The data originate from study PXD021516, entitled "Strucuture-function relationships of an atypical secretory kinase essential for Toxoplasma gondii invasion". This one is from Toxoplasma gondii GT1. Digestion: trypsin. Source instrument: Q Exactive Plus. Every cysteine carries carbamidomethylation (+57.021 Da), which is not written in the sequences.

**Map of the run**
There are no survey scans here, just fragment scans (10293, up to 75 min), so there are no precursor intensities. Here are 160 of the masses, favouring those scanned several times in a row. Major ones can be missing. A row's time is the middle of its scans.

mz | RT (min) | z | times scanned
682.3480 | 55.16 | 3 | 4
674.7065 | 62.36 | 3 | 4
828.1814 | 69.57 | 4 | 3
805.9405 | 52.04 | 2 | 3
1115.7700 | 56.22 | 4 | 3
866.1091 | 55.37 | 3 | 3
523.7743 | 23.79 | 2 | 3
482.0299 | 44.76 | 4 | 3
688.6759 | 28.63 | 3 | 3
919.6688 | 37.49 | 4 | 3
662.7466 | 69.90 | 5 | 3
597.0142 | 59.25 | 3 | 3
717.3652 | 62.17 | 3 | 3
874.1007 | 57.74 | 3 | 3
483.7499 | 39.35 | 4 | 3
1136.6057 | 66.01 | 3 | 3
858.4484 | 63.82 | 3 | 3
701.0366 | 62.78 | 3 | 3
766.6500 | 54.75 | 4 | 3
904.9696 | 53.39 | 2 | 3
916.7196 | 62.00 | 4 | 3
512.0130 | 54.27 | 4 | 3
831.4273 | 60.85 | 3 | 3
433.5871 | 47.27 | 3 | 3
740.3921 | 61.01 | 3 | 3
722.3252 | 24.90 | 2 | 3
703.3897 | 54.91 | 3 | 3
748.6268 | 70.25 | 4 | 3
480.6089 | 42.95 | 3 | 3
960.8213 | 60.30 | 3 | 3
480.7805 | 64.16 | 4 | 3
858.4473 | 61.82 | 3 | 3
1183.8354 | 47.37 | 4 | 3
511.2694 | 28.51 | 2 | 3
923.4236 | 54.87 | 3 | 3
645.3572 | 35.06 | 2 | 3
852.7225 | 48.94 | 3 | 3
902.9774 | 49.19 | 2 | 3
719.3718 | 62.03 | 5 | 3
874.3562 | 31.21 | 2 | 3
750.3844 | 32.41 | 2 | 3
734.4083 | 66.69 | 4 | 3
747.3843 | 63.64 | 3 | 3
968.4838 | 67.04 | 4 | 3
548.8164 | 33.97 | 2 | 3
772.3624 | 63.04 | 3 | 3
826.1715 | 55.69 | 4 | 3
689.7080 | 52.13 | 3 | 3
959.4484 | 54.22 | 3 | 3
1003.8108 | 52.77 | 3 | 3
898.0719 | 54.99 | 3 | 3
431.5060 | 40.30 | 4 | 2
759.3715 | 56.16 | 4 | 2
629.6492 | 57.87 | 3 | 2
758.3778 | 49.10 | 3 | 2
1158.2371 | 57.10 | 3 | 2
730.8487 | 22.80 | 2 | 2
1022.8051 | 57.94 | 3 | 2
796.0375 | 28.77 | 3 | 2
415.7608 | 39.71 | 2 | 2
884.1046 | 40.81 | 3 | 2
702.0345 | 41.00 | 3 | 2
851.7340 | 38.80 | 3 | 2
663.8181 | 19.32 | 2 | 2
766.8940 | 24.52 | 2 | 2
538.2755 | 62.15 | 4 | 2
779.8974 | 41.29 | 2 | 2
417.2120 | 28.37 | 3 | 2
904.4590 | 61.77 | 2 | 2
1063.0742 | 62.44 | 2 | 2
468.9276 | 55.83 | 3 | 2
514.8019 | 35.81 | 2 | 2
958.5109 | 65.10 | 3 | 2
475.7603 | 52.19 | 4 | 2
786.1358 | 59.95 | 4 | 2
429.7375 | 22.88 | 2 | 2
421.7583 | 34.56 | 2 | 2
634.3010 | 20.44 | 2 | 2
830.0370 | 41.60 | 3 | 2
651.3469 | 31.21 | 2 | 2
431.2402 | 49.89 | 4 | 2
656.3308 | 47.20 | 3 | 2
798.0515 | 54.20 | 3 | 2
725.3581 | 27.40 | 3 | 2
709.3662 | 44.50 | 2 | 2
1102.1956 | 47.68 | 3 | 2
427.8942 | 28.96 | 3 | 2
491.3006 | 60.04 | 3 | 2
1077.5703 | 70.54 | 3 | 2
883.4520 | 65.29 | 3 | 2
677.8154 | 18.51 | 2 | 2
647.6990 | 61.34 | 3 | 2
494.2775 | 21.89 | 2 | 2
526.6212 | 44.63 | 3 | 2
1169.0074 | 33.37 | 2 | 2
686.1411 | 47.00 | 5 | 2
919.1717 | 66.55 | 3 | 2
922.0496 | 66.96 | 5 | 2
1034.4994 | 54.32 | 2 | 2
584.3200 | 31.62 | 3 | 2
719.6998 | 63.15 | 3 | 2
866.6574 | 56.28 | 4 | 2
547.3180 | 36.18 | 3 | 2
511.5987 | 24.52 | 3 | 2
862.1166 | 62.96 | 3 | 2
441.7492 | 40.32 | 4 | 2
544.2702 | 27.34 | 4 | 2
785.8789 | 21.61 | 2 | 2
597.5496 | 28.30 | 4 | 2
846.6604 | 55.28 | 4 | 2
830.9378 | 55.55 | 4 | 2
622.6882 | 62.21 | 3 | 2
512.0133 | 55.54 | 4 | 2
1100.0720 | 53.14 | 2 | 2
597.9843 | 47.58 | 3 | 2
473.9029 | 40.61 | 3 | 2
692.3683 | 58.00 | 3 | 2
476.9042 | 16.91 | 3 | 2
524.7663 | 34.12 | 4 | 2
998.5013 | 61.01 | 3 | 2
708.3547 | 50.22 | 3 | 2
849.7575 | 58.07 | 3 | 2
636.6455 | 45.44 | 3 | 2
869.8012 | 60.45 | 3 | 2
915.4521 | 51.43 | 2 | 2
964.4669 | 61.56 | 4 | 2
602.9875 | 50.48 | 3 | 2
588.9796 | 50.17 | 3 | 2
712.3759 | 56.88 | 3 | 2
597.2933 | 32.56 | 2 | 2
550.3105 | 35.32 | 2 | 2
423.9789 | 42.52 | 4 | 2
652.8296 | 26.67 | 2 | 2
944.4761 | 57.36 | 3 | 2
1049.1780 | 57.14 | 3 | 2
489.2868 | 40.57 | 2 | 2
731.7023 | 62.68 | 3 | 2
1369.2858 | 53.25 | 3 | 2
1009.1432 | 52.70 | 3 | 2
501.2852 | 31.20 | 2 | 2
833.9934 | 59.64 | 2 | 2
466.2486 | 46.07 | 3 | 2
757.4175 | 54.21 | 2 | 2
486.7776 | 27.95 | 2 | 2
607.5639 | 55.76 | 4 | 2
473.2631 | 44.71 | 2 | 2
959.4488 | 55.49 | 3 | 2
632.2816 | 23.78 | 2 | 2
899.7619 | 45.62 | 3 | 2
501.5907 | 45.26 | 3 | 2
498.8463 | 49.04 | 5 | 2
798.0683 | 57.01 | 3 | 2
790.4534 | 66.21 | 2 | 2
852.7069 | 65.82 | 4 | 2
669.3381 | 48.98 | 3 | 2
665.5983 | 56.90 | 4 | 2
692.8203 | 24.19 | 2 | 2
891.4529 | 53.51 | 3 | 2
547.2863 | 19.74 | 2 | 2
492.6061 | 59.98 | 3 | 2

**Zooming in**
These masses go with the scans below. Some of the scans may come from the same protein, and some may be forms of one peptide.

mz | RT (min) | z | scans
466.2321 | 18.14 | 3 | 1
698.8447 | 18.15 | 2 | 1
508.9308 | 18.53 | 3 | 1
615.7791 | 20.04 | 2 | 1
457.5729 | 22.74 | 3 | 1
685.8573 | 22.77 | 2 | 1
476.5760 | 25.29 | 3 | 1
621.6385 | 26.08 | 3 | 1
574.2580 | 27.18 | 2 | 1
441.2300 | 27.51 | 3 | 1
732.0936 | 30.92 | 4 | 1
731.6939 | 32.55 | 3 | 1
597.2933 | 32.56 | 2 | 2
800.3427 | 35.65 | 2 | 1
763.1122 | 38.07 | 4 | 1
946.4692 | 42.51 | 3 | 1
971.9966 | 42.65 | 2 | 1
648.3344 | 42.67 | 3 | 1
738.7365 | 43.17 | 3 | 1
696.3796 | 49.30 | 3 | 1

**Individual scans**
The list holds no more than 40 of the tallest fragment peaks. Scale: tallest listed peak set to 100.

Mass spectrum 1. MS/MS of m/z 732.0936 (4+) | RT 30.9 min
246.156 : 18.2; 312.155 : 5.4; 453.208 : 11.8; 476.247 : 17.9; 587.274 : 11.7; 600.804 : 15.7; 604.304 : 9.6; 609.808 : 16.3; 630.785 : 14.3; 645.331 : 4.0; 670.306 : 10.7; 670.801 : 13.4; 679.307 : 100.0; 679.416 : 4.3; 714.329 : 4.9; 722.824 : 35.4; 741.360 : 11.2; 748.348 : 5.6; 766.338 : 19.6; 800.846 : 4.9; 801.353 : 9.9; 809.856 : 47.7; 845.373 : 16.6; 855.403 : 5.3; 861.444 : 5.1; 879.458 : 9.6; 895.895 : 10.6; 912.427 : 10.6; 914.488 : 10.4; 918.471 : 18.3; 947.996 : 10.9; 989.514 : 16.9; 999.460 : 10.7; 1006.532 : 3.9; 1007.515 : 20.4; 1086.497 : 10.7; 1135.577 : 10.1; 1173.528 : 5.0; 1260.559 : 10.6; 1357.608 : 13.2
Peak identities: [(679.307, "y13++"), (809.856, "y16++"), (722.824, "y14++"), (1007.515, "b10"), (766.338, "y15++"), (918.471, "b9-H2O"), (246.156, "y2"), (476.247, "y4"), (989.514, "b10-H2O"), (845.373, "y17++"), (609.808, "b12-H2O++"), (630.785, "y12++"), (670.801, "y13-NH3++"), (1357.608, "y13"), (453.208, "y13+++"), (587.274, "y11++"), (741.360, "y6"), (999.460, "y9"), (670.306, "y13-H2O++"), (1086.497, "y10"), (912.427, "y8"), (895.895, "y18++"), (1260.559, "y12"), (1135.577, "b11"), (801.353, "y16-NH3++"), (879.458, "b8"), (604.304, "y5"), (312.155, "b3-H2O"), (855.403, "y7"), (861.444, "b8-H2O"), (1173.528, "y11"), (800.846, "y16-H2O++"), (645.331, "b13-H2O++")]
Call: ESLELHGLGAQTASSSPSSSSGNHQTEAR, firm, 99%
Source protein: Putative thioredoxin (TGGT1_216510, S7W0R1)

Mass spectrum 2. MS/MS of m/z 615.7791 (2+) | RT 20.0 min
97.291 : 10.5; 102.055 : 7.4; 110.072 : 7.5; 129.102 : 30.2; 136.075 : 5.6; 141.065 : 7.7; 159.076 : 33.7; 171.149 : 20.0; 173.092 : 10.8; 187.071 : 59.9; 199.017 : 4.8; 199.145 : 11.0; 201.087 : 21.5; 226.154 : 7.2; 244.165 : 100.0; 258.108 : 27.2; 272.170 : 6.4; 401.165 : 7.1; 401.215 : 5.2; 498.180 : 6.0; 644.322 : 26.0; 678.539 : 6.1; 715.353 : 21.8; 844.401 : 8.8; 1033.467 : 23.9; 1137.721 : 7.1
Peak identities: [(244.165, "y2"), (187.071, "b2"), (159.076, "a2"), (129.102, "y1-H2O"), (258.108, "b3"), (644.322, "y6"), (715.353, "y7"), (201.087, "internal EA"), (173.092, "internal EA-CO"), (844.401, "y8"), (102.055, "E immonium"), (226.154, "y2-H2O"), (401.165, "internal AEEA"), (498.180, "b5-H2O")]
Call: GEAEEAGEVDPK, firm, 99%
Source protein: Putative thioredoxin (TGGT1_216510, S7W0R1)

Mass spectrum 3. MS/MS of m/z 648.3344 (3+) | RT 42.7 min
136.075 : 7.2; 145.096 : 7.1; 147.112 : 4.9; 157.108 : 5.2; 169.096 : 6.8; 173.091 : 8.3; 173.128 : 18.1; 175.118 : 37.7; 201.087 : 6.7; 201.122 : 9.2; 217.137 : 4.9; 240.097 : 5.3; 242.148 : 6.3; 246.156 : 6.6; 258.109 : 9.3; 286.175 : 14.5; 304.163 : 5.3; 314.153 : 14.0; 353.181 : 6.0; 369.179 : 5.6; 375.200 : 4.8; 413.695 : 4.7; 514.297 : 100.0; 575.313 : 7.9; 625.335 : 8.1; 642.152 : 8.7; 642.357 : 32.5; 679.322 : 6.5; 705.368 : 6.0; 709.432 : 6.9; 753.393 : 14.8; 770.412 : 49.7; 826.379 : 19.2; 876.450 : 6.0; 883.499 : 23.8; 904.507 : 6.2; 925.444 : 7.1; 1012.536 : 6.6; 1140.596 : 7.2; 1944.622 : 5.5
Peak identities: [(514.297, "y4"), (770.412, "y6"), (175.118, "y1"), (642.357, "y5"), (883.499, "y7"), (173.128, "a2"), (753.393, "y6-NH3"), (314.153, "b3-H2O"), (258.109, "internal AEG"), (201.122, "b2"), (173.091, "internal TA"), (1140.596, "y10"), (145.096, "internal TA-CO"), (201.087, "internal AE"), (1012.536, "y8"), (242.148, "internal LQ"), (304.163, "y2"), (240.097, "internal AEG-H2O"), (157.108, "y1-H2O")]
Call: VTMLGTAEGAELQQPLER, firm, 99%
Source protein: Ubiquitin carboxyl-terminal hydrolase (TGGT1_311090, A0A125YG09)

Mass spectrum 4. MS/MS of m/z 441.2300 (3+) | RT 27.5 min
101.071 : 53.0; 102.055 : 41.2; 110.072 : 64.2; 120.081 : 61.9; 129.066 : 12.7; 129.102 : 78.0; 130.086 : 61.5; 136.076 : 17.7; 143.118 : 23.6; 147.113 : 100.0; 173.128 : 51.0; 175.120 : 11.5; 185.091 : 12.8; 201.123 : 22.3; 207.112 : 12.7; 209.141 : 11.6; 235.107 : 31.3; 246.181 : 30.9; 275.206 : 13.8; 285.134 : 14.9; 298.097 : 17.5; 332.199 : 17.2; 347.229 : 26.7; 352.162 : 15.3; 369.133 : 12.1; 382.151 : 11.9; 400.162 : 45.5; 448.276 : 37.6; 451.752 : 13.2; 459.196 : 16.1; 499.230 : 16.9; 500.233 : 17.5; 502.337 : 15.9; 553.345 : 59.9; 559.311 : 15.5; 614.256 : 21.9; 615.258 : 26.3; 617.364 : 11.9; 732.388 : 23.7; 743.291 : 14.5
Peak identities: [(147.113, "y1"), (129.102, "y1-H2O"), (120.081, "F immonium"), (130.086, "y1-NH3"), (101.071, "a1"), (732.388, "y7"), (459.196, "b5-H2O"), (502.337, "y5"), (275.206, "y2"), (451.752, "y9++"), (617.364, "y6")]
Call: QGSFGLDDGAVKK, firm, 99%
Source protein: fructose-bisphosphatase (TGGT1_205380, S7UUI3)

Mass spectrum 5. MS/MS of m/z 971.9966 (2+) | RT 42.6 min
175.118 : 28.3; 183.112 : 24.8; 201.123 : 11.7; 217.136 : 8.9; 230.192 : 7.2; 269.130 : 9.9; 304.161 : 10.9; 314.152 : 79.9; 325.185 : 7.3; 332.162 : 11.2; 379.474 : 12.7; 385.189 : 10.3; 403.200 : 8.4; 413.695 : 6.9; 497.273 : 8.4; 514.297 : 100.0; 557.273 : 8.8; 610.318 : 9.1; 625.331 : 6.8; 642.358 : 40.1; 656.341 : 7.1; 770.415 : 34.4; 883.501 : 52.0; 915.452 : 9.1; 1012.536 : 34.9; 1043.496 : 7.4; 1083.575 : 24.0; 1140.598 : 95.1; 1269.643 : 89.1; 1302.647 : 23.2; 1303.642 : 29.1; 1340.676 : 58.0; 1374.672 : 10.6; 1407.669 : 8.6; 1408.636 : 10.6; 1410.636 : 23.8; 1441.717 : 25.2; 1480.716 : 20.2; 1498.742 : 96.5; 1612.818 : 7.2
Same neutral mass as scan 3, at another charge and at about the same time. Shared peaks include scan 3's y1, y2, y4, y5, y6, y7, y8 and y10.
Peak identities: [(514.297, "y4"), (1498.742, "y14"), (1140.598, "y10"), (1269.643, "y11"), (314.152, "b3-H2O"), (1340.676, "y12"), (883.501, "y7"), (642.358, "y5"), (1012.536, "y8"), (770.415, "y6"), (175.118, "y1"), (1441.717, "y13"), (183.112, "b2-H2O"), (1083.575, "y9"), (1480.716, "y14-H2O"), (201.123, "b2"), (332.162, "b3"), (304.161, "y2"), (403.200, "internal TMLG"), (497.273, "y4-NH3"), (656.341, "b7-H2O"), (625.331, "y5-NH3")]
Call: VTMLGTAEGAELQQPLER, firm, 99%
Source protein: Ubiquitin carboxyl-terminal hydrolase (TGGT1_311090, A0A125YG09)

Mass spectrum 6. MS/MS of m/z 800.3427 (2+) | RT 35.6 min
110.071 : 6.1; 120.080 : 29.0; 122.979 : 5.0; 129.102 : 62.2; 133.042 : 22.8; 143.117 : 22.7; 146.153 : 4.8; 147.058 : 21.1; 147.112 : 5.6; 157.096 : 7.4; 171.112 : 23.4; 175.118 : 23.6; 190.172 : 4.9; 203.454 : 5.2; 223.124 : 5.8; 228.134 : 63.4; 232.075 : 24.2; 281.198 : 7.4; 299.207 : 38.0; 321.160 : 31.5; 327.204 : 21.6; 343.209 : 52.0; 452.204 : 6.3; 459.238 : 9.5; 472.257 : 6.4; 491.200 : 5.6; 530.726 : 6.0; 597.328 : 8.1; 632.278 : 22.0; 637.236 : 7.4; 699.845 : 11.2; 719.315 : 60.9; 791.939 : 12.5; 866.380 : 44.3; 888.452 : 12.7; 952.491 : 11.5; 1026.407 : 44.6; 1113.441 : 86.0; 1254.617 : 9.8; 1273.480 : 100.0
Peak identities: [(1273.480, "y10"), (1113.441, "y9"), (228.134, "b3"), (129.102, "internal GV-CO"), (719.315, "y6"), (343.209, "y3"), (1026.407, "y8"), (866.380, "y7"), (299.207, "a4"), (120.080, "F immonium"), (175.118, "y1"), (171.112, "b2"), (133.042, "C(cam) immonium"), (143.117, "a2"), (632.278, "y5"), (327.204, "b4"), (157.096, "internal GV"), (637.236, "y10++"), (472.257, "y4")]
Call: GLGVCSCFSCEPAR, firm, 99%
Source protein: Uncharacterized protein (TGGT1_248740, S7V131)

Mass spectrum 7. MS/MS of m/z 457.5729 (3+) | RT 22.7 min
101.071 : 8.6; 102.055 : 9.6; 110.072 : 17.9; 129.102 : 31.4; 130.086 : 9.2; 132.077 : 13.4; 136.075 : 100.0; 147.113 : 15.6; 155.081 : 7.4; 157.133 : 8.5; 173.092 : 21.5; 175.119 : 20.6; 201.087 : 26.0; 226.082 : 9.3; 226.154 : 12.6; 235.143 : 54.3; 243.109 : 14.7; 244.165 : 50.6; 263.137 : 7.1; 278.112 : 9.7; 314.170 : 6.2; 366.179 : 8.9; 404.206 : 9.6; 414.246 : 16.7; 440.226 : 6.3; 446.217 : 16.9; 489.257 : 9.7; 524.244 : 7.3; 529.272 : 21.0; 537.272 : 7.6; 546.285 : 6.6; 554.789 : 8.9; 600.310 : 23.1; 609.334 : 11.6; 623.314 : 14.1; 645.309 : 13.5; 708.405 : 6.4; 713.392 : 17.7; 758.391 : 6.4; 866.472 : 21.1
Peak identities: [(136.075, "Y immonium"), (235.143, "a2"), (244.165, "y2"), (129.102, "y1-H2O"), (866.472, "y8"), (110.072, "H immonium"), (147.113, "y1"), (243.109, "internal NQ"), (226.154, "y2-H2O"), (609.334, "y5"), (489.257, "y9-NH3++"), (278.112, "internal YN"), (102.055, "E immonium"), (130.086, "y1-NH3"), (366.179, "internal VHE"), (554.789, "y10++"), (101.071, "Q immonium"), (263.137, "b2"), (708.405, "y6")]
Call: VYNQSAVHEVPK, firm, 99%
Source protein: Alveolin domain containing intermediate filament IMC10 (TGGT1_230210, S7WBA5)

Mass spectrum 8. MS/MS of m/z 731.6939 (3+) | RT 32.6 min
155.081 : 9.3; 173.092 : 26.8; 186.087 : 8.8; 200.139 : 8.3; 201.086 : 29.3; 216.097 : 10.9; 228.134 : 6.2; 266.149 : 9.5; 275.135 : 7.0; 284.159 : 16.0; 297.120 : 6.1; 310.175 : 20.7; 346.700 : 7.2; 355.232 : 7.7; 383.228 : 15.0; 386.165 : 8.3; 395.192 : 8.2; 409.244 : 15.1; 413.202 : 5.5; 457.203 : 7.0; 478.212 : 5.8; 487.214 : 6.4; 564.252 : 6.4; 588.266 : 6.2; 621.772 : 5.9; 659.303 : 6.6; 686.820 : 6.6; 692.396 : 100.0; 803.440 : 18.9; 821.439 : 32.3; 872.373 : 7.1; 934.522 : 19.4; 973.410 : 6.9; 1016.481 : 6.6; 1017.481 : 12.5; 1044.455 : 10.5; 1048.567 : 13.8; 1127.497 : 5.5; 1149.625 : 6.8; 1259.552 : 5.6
Peak identities: [(692.396, "y6"), (821.439, "y7"), (201.086, "b2"), (173.092, "a2"), (310.175, "y2"), (934.522, "y8"), (284.159, "internal PSV"), (409.244, "y3"), (383.228, "internal PSVV"), (1048.567, "y9"), (216.097, "internal TN"), (1044.455, "b11"), (266.149, "internal PSV-H2O"), (186.087, "internal GQ"), (386.165, "b4"), (200.139, "internal NL-CO"), (346.700, "y6++"), (872.373, "b9"), (457.203, "b5"), (686.820, "b14++"), (487.214, "b10++"), (564.252, "b12-H2O++"), (228.134, "internal NL"), (478.212, "b10-H2O++"), (1259.552, "b13"), (1127.497, "b12-H2O"), (413.202, "internal EPSV")]
Call: AEGQAGKDDTATNLEPSVVYK, firm, 99%
Source protein: Alveolin domain containing intermediate filament IMC10 (TGGT1_230210, S7WBA5)

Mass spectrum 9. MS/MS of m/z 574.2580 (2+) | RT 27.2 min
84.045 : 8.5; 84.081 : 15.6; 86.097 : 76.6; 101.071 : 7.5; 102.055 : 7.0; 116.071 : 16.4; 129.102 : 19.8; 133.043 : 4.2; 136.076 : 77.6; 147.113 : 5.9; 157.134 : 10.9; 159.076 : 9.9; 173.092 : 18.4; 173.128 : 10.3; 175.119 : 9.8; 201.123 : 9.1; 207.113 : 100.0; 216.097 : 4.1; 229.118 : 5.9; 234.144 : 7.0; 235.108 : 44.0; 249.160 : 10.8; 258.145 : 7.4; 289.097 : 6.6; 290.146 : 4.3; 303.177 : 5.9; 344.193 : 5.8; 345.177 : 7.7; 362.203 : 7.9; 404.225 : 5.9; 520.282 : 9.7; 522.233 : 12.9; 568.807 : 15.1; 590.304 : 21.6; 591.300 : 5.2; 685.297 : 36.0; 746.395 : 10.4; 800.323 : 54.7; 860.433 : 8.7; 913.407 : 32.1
Peak identities: [(207.113, "a2"), (136.076, "Y immonium"), (86.097, "L/I immonium"), (800.323, "y6"), (235.108, "b2"), (685.297, "y5"), (913.407, "y7"), (129.102, "y1-H2O"), (84.081, "K-NH3 immonium"), (522.233, "y4"), (201.123, "internal ID-CO"), (84.045, "Q-NH3 immonium"), (362.203, "y3"), (345.177, "y3-NH3"), (101.071, "Q immonium"), (234.144, "y2"), (289.097, "internal CQ"), (229.118, "internal ID"), (147.113, "y1"), (344.193, "y3-H2O"), (133.043, "C(cam) immonium"), (216.097, "internal QS")]
Call: AYIDYCQSK, firm, 99%
Source protein: fructose-bisphosphatase (TGGT1_205380, S7UUI3)

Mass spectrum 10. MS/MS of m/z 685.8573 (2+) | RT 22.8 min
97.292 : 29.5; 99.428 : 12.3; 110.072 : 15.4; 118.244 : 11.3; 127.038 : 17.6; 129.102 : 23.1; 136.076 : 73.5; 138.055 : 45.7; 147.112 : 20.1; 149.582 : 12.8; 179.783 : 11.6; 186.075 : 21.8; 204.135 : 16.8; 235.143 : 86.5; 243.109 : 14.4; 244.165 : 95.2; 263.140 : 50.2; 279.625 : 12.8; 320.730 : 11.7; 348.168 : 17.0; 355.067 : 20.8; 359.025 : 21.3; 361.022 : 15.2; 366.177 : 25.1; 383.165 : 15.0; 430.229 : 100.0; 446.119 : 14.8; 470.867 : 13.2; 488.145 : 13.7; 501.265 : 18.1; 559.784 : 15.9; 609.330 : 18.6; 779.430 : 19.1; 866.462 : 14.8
The same neutral mass as scan 7, at another charge and at about the same time. The peaks in common include scan 7's b2, y1, y2, y5 and y8.
Peak identities: [(244.165, "y2"), (235.143, "a2"), (136.076, "Y immonium"), (263.140, "b2"), (366.177, "internal VHE"), (129.102, "y1-H2O"), (147.112, "y1"), (779.430, "y7"), (609.330, "y5"), (110.072, "H immonium"), (866.462, "y8"), (243.109, "internal NQ")]
Call: VYNQSAVHEVPK, firm, 99%
Source protein: Alveolin domain containing intermediate filament IMC10 (TGGT1_230210, S7WBA5)

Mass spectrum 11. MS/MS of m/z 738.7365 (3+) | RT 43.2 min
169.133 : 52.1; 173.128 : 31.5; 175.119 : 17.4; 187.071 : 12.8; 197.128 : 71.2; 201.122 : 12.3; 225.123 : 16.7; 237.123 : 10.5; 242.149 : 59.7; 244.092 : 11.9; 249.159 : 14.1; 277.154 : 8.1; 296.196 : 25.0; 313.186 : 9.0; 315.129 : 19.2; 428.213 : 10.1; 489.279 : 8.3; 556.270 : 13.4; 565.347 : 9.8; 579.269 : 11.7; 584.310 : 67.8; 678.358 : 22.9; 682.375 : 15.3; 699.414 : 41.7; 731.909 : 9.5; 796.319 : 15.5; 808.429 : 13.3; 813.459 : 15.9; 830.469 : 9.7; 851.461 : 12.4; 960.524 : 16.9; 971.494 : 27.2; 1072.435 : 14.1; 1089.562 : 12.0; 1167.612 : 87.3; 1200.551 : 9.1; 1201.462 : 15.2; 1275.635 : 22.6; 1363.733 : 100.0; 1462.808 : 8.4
Peak identities: [(1363.733, "y11"), (1167.612, "y9"), (197.128, "internal PV"), (584.310, "y9++"), (242.149, "b2"), (169.133, "internal PV-CO"), (971.494, "y7"), (296.196, "internal PVV"), (315.129, "internal QAD"), (175.119, "y1"), (225.123, "b2-NH3"), (682.375, "y11++"), (556.270, "b5"), (808.429, "y6"), (187.071, "internal AD"), (851.461, "b8"), (244.092, "internal DQ"), (428.213, "b4"), (565.347, "y4"), (731.909, "y12++"), (313.186, "b3"), (1462.808, "y12")]
Call: LQADQPVVPVPVYQDVYKR, firm, 99%
Source protein: Alveolin domain containing intermediate filament IMC10 (TGGT1_230210, S7WBA5)

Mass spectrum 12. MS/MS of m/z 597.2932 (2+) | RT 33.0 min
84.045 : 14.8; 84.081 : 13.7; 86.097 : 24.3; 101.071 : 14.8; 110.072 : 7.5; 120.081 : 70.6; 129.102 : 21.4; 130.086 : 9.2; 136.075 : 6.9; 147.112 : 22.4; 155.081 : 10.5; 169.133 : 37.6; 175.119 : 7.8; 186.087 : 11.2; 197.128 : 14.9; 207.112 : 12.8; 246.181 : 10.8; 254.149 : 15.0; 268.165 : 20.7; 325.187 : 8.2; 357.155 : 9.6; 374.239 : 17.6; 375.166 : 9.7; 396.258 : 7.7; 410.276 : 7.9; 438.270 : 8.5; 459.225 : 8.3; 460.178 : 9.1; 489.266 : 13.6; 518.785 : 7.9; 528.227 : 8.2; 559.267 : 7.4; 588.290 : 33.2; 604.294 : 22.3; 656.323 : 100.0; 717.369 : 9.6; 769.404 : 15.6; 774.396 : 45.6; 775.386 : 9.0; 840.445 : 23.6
Compared with scan 4, this peptide measures about 128.10 Da lighter. Shared peaks include that scan's y1. Shifted by that mass: that scan's y5 to 374.239 (y4 here), y6 to 489.266 (y5 here), y7 to 604.294 (y6 here).
Peak identities: [(120.081, "F immonium"), (774.396, "y8"), (588.290, "prec-H2O++"), (86.097, "L/I immonium"), (147.112, "y1"), (604.294, "y6"), (129.102, "y1-H2O"), (374.239, "y4"), (101.071, "a1"), (84.045, "Q-NH3 immonium"), (84.081, "K-NH3 immonium"), (489.266, "y5"), (186.087, "b2"), (246.181, "y2"), (717.369, "y7"), (130.086, "y1-NH3"), (460.178, "b5-NH3")]
Call: QGSFGLDDGAVK, firm, 99%
Source protein: fructose-bisphosphatase (TGGT1_205380, S7UUI3)
Likely interfering peptide: VGPVALPPDAEK (2+, m/z 596.83): b3 254.149, y5 559.267, y6 656.323, y7 769.404, y8 840.445

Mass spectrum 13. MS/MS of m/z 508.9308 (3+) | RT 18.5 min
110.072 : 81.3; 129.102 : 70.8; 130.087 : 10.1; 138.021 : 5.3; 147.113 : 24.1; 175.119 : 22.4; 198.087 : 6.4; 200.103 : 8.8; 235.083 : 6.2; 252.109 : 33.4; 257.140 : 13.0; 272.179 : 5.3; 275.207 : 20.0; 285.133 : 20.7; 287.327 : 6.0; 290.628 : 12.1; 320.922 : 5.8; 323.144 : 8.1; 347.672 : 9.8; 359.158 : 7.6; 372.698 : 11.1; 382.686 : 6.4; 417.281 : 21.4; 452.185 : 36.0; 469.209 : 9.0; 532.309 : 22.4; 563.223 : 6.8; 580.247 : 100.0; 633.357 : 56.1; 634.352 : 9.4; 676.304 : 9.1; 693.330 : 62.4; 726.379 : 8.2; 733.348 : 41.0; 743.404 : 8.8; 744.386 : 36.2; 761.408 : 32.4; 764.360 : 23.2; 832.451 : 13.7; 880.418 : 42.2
Peak identities: [(580.247, "b5"), (110.072, "H immonium"), (129.102, "y1-H2O"), (693.330, "b6"), (633.357, "y6"), (744.386, "y7-NH3"), (452.185, "b4"), (252.109, "b2"), (761.408, "y7"), (147.113, "y1"), (764.360, "b7"), (532.309, "y5"), (417.281, "y4"), (275.207, "y2"), (832.451, "y8"), (290.628, "b5++"), (372.698, "y7-NH3++"), (130.087, "y1-NH3"), (676.304, "b6-NH3"), (200.103, "internal AQ"), (743.404, "y7-H2O"), (323.144, "b3"), (359.158, "internal TDAA"), (563.223, "b5-NH3"), (382.686, "b7++"), (235.083, "b2-NH3")]
Call: NHAEQLAQTDAAKK, firm, 99%
Source protein: Ubiquitin carboxyl-terminal hydrolase (TGGT1_311090, A0A125YG09)

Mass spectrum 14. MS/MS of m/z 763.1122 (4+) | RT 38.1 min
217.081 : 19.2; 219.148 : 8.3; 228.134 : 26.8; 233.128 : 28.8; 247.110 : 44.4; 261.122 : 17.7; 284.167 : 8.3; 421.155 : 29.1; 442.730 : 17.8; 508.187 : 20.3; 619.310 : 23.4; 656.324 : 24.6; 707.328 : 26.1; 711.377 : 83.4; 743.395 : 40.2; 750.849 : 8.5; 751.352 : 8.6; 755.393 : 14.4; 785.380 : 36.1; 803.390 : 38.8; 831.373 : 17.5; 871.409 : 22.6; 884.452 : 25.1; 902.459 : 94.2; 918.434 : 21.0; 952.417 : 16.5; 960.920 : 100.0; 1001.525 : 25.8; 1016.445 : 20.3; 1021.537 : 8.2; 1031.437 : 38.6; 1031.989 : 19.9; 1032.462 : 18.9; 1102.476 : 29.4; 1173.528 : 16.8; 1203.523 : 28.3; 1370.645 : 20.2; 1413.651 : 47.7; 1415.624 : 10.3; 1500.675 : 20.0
Peak identities: [(960.920, "y17++"), (902.459, "b8"), (711.377, "y7"), (1413.651, "y13"), (803.390, "b7"), (1031.437, "y9"), (785.380, "b7-H2O"), (1102.476, "y10"), (421.155, "internal PYC"), (233.128, "internal PY-CO"), (1203.523, "y11"), (228.134, "internal VQ"), (707.328, "y13++"), (1001.525, "b9"), (884.452, "b8-H2O"), (619.310, "b5"), (871.409, "y8"), (508.187, "internal PYCS"), (1016.445, "y18-NH3++"), (1500.675, "y14"), (442.730, "b8-H2O++"), (261.122, "internal PY"), (952.417, "y17-NH3++"), (751.352, "y14++ M+1"), (750.849, "y14++"), (219.148, "a2"), (284.167, "y2")]
Call: FVKEDPSVVQPYCSPLTACCPGTATHK, firm, 99%
Source protein: Alveolin domain containing intermediate filament IMC10 (TGGT1_230210, S7WBA5)

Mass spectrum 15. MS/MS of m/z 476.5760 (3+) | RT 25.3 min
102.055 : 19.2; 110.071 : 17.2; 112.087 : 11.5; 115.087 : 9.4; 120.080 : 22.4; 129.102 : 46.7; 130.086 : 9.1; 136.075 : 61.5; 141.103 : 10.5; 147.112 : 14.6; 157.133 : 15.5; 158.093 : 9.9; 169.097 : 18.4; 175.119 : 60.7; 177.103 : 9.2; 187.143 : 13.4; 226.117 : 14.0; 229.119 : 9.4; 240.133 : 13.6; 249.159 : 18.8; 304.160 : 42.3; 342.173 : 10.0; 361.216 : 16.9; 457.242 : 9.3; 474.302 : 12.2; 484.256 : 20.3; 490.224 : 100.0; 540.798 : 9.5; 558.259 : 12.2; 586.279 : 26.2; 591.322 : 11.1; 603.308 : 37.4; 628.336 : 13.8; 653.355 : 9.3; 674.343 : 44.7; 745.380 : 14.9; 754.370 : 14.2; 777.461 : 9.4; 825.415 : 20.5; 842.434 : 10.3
Peak identities: [(490.224, "y4"), (175.119, "y1"), (674.343, "y6"), (304.160, "y2"), (603.308, "y5"), (586.279, "b5"), (825.415, "b8"), (102.055, "E immonium"), (169.097, "internal PA"), (745.380, "y7"), (754.370, "b7"), (226.117, "b2-H2O"), (240.133, "internal PAA"), (112.087, "R-NH3 immonium"), (141.103, "internal PA-CO"), (842.434, "y8"), (342.173, "b6++"), (158.093, "y1-NH3"), (229.119, "internal VE"), (457.242, "b4")]
Call: DKNVEPAALGEER, firm, 98%
Source protein: Putative thioredoxin (TGGT1_216510, S7W0R1)

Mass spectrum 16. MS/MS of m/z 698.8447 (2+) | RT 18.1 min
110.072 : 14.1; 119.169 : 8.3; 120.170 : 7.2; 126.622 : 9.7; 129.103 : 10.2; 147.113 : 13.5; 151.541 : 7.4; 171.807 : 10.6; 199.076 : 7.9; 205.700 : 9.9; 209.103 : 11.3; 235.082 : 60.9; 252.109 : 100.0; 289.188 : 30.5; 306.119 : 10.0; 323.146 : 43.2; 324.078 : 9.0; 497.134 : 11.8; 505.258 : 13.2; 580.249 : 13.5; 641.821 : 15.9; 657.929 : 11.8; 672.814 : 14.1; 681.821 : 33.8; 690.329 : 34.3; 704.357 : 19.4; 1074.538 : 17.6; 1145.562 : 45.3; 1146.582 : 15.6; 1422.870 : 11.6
Compared with scan 13, this peptide measures about 128.10 Da lighter. The peaks in common include scan 13's b2, b3, b5 and y1. Moved by the same mass: that scan's y4 to 289.188 (y3 here), y6 to 505.258 (y5 here), y8 to 704.357 (y7 here).
Peak identities: [(252.109, "b2"), (235.082, "b2-NH3"), (1145.562, "y11"), (323.146, "b3"), (690.329, "prec-NH3++"), (289.188, "y3"), (704.357, "y7"), (1074.538, "y10"), (641.821, "y12++"), (110.072, "H immonium"), (580.249, "b5"), (147.113, "y1"), (505.258, "y5"), (209.103, "internal HA"), (129.103, "y1-H2O"), (306.119, "b3-NH3")]
Call: NHAEQLAQTDAAK, firm, 99%
Source protein: Ubiquitin carboxyl-terminal hydrolase (TGGT1_311090, A0A125YG09)

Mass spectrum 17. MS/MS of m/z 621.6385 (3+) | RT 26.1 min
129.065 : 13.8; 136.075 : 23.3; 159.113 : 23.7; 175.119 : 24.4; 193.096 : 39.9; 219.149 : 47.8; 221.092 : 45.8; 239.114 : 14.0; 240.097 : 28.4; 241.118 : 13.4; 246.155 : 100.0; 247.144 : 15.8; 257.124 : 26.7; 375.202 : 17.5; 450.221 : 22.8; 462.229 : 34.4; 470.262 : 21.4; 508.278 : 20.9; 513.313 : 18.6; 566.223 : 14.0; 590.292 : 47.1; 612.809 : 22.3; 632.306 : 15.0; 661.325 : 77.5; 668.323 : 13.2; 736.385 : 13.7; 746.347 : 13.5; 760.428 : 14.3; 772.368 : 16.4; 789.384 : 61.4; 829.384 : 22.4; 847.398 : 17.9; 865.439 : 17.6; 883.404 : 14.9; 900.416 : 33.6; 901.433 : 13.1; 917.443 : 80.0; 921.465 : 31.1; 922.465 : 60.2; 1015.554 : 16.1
Peak identities: [(246.155, "y2"), (917.443, "y8"), (661.325, "y6"), (789.384, "y7"), (219.149, "a2"), (590.292, "y5"), (462.229, "y4"), (900.416, "y8-NH3"), (257.124, "internal QQ"), (175.119, "y1"), (450.221, "y8-H2O++"), (829.384, "b7-H2O"), (847.398, "b7"), (375.202, "b3"), (247.144, "b2"), (632.306, "b5"), (746.347, "b6")]
Call: FVQQENTVQQAQTDAR, firm, 99%
Source protein: Alveolin domain containing intermediate filament IMC10 (TGGT1_230210, S7WBA5)

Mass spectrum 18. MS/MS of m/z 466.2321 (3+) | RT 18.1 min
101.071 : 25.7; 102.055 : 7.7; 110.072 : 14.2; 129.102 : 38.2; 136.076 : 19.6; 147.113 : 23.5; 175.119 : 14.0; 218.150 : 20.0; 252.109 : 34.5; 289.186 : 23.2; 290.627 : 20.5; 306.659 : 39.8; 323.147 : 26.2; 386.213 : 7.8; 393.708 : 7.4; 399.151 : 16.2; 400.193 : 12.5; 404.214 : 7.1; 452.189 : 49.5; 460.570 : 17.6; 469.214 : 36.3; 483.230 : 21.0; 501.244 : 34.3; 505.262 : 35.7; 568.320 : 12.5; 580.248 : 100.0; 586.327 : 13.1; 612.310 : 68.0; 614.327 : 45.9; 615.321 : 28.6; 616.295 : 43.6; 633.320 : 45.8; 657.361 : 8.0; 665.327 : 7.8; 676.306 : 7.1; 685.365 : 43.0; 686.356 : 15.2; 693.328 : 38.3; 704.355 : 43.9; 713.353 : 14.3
Same neutral mass as scan 16, at another charge and at about the same time. Recurring here: scan 16's b2, b3, b5, y1, y3, y5 and y7.
Peak identities: [(580.248, "b5"), (452.189, "b4"), (633.320, "y6"), (704.355, "y7"), (616.295, "y6-NH3"), (693.328, "b6"), (129.102, "y1-H2O"), (505.262, "y5"), (252.109, "b2"), (323.147, "b3"), (101.071, "Q immonium"), (147.113, "y1"), (289.186, "y3"), (290.627, "b5++"), (218.150, "y2"), (110.072, "H immonium"), (102.055, "E immonium"), (676.306, "b6-NH3"), (404.214, "y4")]
Call: NHAEQLAQTDAAK, firm, 99%
Source protein: Ubiquitin carboxyl-terminal hydrolase (TGGT1_311090, A0A125YG09)

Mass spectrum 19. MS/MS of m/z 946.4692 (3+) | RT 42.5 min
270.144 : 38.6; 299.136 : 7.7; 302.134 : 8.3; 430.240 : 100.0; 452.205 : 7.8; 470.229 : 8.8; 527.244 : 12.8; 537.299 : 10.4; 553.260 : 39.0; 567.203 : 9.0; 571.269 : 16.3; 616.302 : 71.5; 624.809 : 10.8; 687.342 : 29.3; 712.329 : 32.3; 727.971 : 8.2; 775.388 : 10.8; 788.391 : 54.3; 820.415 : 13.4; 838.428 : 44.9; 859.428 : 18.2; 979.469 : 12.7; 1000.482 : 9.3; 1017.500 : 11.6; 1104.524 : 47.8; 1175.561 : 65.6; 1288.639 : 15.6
Peak identities: [(430.240, "y4"), (616.302, "y6"), (1175.561, "y13"), (788.391, "y8"), (1104.524, "y12"), (838.428, "b9"), (553.260, "b6-H2O"), (270.144, "internal ATP"), (687.342, "y7"), (859.428, "y9"), (571.269, "b6"), (1288.639, "y14"), (820.415, "b9-H2O"), (527.244, "internal PETAQ"), (1017.500, "y11"), (537.299, "internal PATPAV"), (1000.482, "y21++"), (470.229, "b5"), (302.134, "b3")]
Call: EATPATPAVPETAQNAIASASATAGEPSAR, good, 90%
Source protein: Uncharacterized protein (TGGT1_248740, S7V131)

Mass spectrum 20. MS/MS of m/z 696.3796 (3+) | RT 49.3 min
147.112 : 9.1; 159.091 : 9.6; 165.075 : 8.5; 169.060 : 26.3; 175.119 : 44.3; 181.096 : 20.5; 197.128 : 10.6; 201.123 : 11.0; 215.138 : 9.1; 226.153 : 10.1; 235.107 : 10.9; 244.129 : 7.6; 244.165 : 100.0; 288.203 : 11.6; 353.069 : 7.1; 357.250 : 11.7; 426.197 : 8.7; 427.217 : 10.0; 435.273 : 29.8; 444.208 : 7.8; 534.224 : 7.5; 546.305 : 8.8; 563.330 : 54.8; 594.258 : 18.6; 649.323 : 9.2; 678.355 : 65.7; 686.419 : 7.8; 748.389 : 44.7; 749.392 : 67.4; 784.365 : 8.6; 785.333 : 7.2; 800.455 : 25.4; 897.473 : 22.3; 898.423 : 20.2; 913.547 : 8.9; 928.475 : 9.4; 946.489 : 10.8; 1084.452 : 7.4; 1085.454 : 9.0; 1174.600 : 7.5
Peak identities: [(244.165, "y2"), (748.389, "b6"), (800.455, "y7"), (357.250, "y3"), (946.489, "b8"), (226.153, "y2-H2O"), (427.217, "internal EVPT"), (928.475, "b8-H2O"), (649.323, "b5"), (147.112, "y1"), (913.547, "y8"), (444.208, "internal LNDT"), (686.419, "y6"), (244.129, "b2"), (1174.600, "b10")]
Call: DKYIEVPTVELNDTIIPK, firm, 99%
Source protein: Alveolin domain containing intermediate filament IMC10 (TGGT1_230210, S7WBA5)

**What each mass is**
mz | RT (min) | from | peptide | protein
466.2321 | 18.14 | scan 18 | NHAEQLAQTDAAK | Ubiquitin carboxyl-terminal hydrolase (A0A125YG09)
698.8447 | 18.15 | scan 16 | NHAEQLAQTDAAK | Ubiquitin carboxyl-terminal hydrolase (A0A125YG09)
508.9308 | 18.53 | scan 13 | NHAEQLAQTDAAKK | Ubiquitin carboxyl-terminal hydrolase (A0A125YG09)
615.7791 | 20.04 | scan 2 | GEAEEAGEVDPK | Putative thioredoxin (S7W0R1)
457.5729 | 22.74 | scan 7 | VYNQSAVHEVPK | Alveolin domain containing intermediate filament IMC10 (S7WBA5)
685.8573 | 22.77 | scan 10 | VYNQSAVHEVPK | Alveolin domain containing intermediate filament IMC10 (S7WBA5)
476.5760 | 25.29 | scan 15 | DKNVEPAALGEER | Putative thioredoxin (S7W0R1)
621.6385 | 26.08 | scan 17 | FVQQENTVQQAQTDAR | Alveolin domain containing intermediate filament IMC10 (S7WBA5)
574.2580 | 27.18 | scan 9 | AYIDYCQSK | fructose-bisphosphatase (S7UUI3)
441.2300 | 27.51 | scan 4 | QGSFGLDDGAVKK | fructose-bisphosphatase (S7UUI3)
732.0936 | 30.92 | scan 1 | ESLELHGLGAQTASSSPSSSSGNHQTEAR | Putative thioredoxin (S7W0R1)
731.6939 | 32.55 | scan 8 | AEGQAGKDDTATNLEPSVVYK | Alveolin domain containing intermediate filament IMC10 (S7WBA5)
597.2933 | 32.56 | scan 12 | QGSFGLDDGAVK | fructose-bisphosphatase (S7UUI3)
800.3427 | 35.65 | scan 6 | GLGVCSCFSCEPAR | Uncharacterized protein (S7V131)
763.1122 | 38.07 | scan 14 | FVKEDPSVVQPYCSPLTACCPGTATHK | Alveolin domain containing intermediate filament IMC10 (S7WBA5)
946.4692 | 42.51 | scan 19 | EATPATPAVPETAQNAIASASATAGEPSAR | Uncharacterized protein (S7V131)
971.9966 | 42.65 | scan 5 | VTMLGTAEGAELQQPLER | Ubiquitin carboxyl-terminal hydrolase (A0A125YG09)
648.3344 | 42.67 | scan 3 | VTMLGTAEGAELQQPLER | Ubiquitin carboxyl-terminal hydrolase (A0A125YG09)
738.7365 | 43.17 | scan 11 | LQADQPVVPVPVYQDVYKR | Alveolin domain containing intermediate filament IMC10 (S7WBA5)
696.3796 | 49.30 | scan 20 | DKYIEVPTVELNDTIIPK | Alveolin domain containing intermediate filament IMC10 (S7WBA5)

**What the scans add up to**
- Scans 1, 2 and 15: 3 peptides of Putative thioredoxin (TGGT1_216510, S7W0R1). These scans cover residues 363-387 and 586-614 of its 714 residues.
- Scans 3, 5, 13, 16 and 18: 3 peptides of Ubiquitin carboxyl-terminal hydrolase (TGGT1_311090, A0A125YG09). These scans cover residues 71-88 and 585-598 of its 607 residues.
- Scans 4, 9 and 12: 3 peptides of fructose-bisphosphatase (TGGT1_205380, S7UUI3). These scans cover residues 80-92 and 256-264 of its 388 residues.
- Scans 6 and 19: 2 peptides of Uncharacterized protein (TGGT1_248740, S7V131). These scans cover residues 12-41 and 1073-1086 of its 1283 residues.
- Scans 7, 8, 10, 11, 14, 17 and 20: 6 peptides of Alveolin domain containing intermediate filament IMC10 (TGGT1_230210, S7WBA5). These scans cover residues 33-81, 217-243, 407-427 and 530-545 of its 560 residues.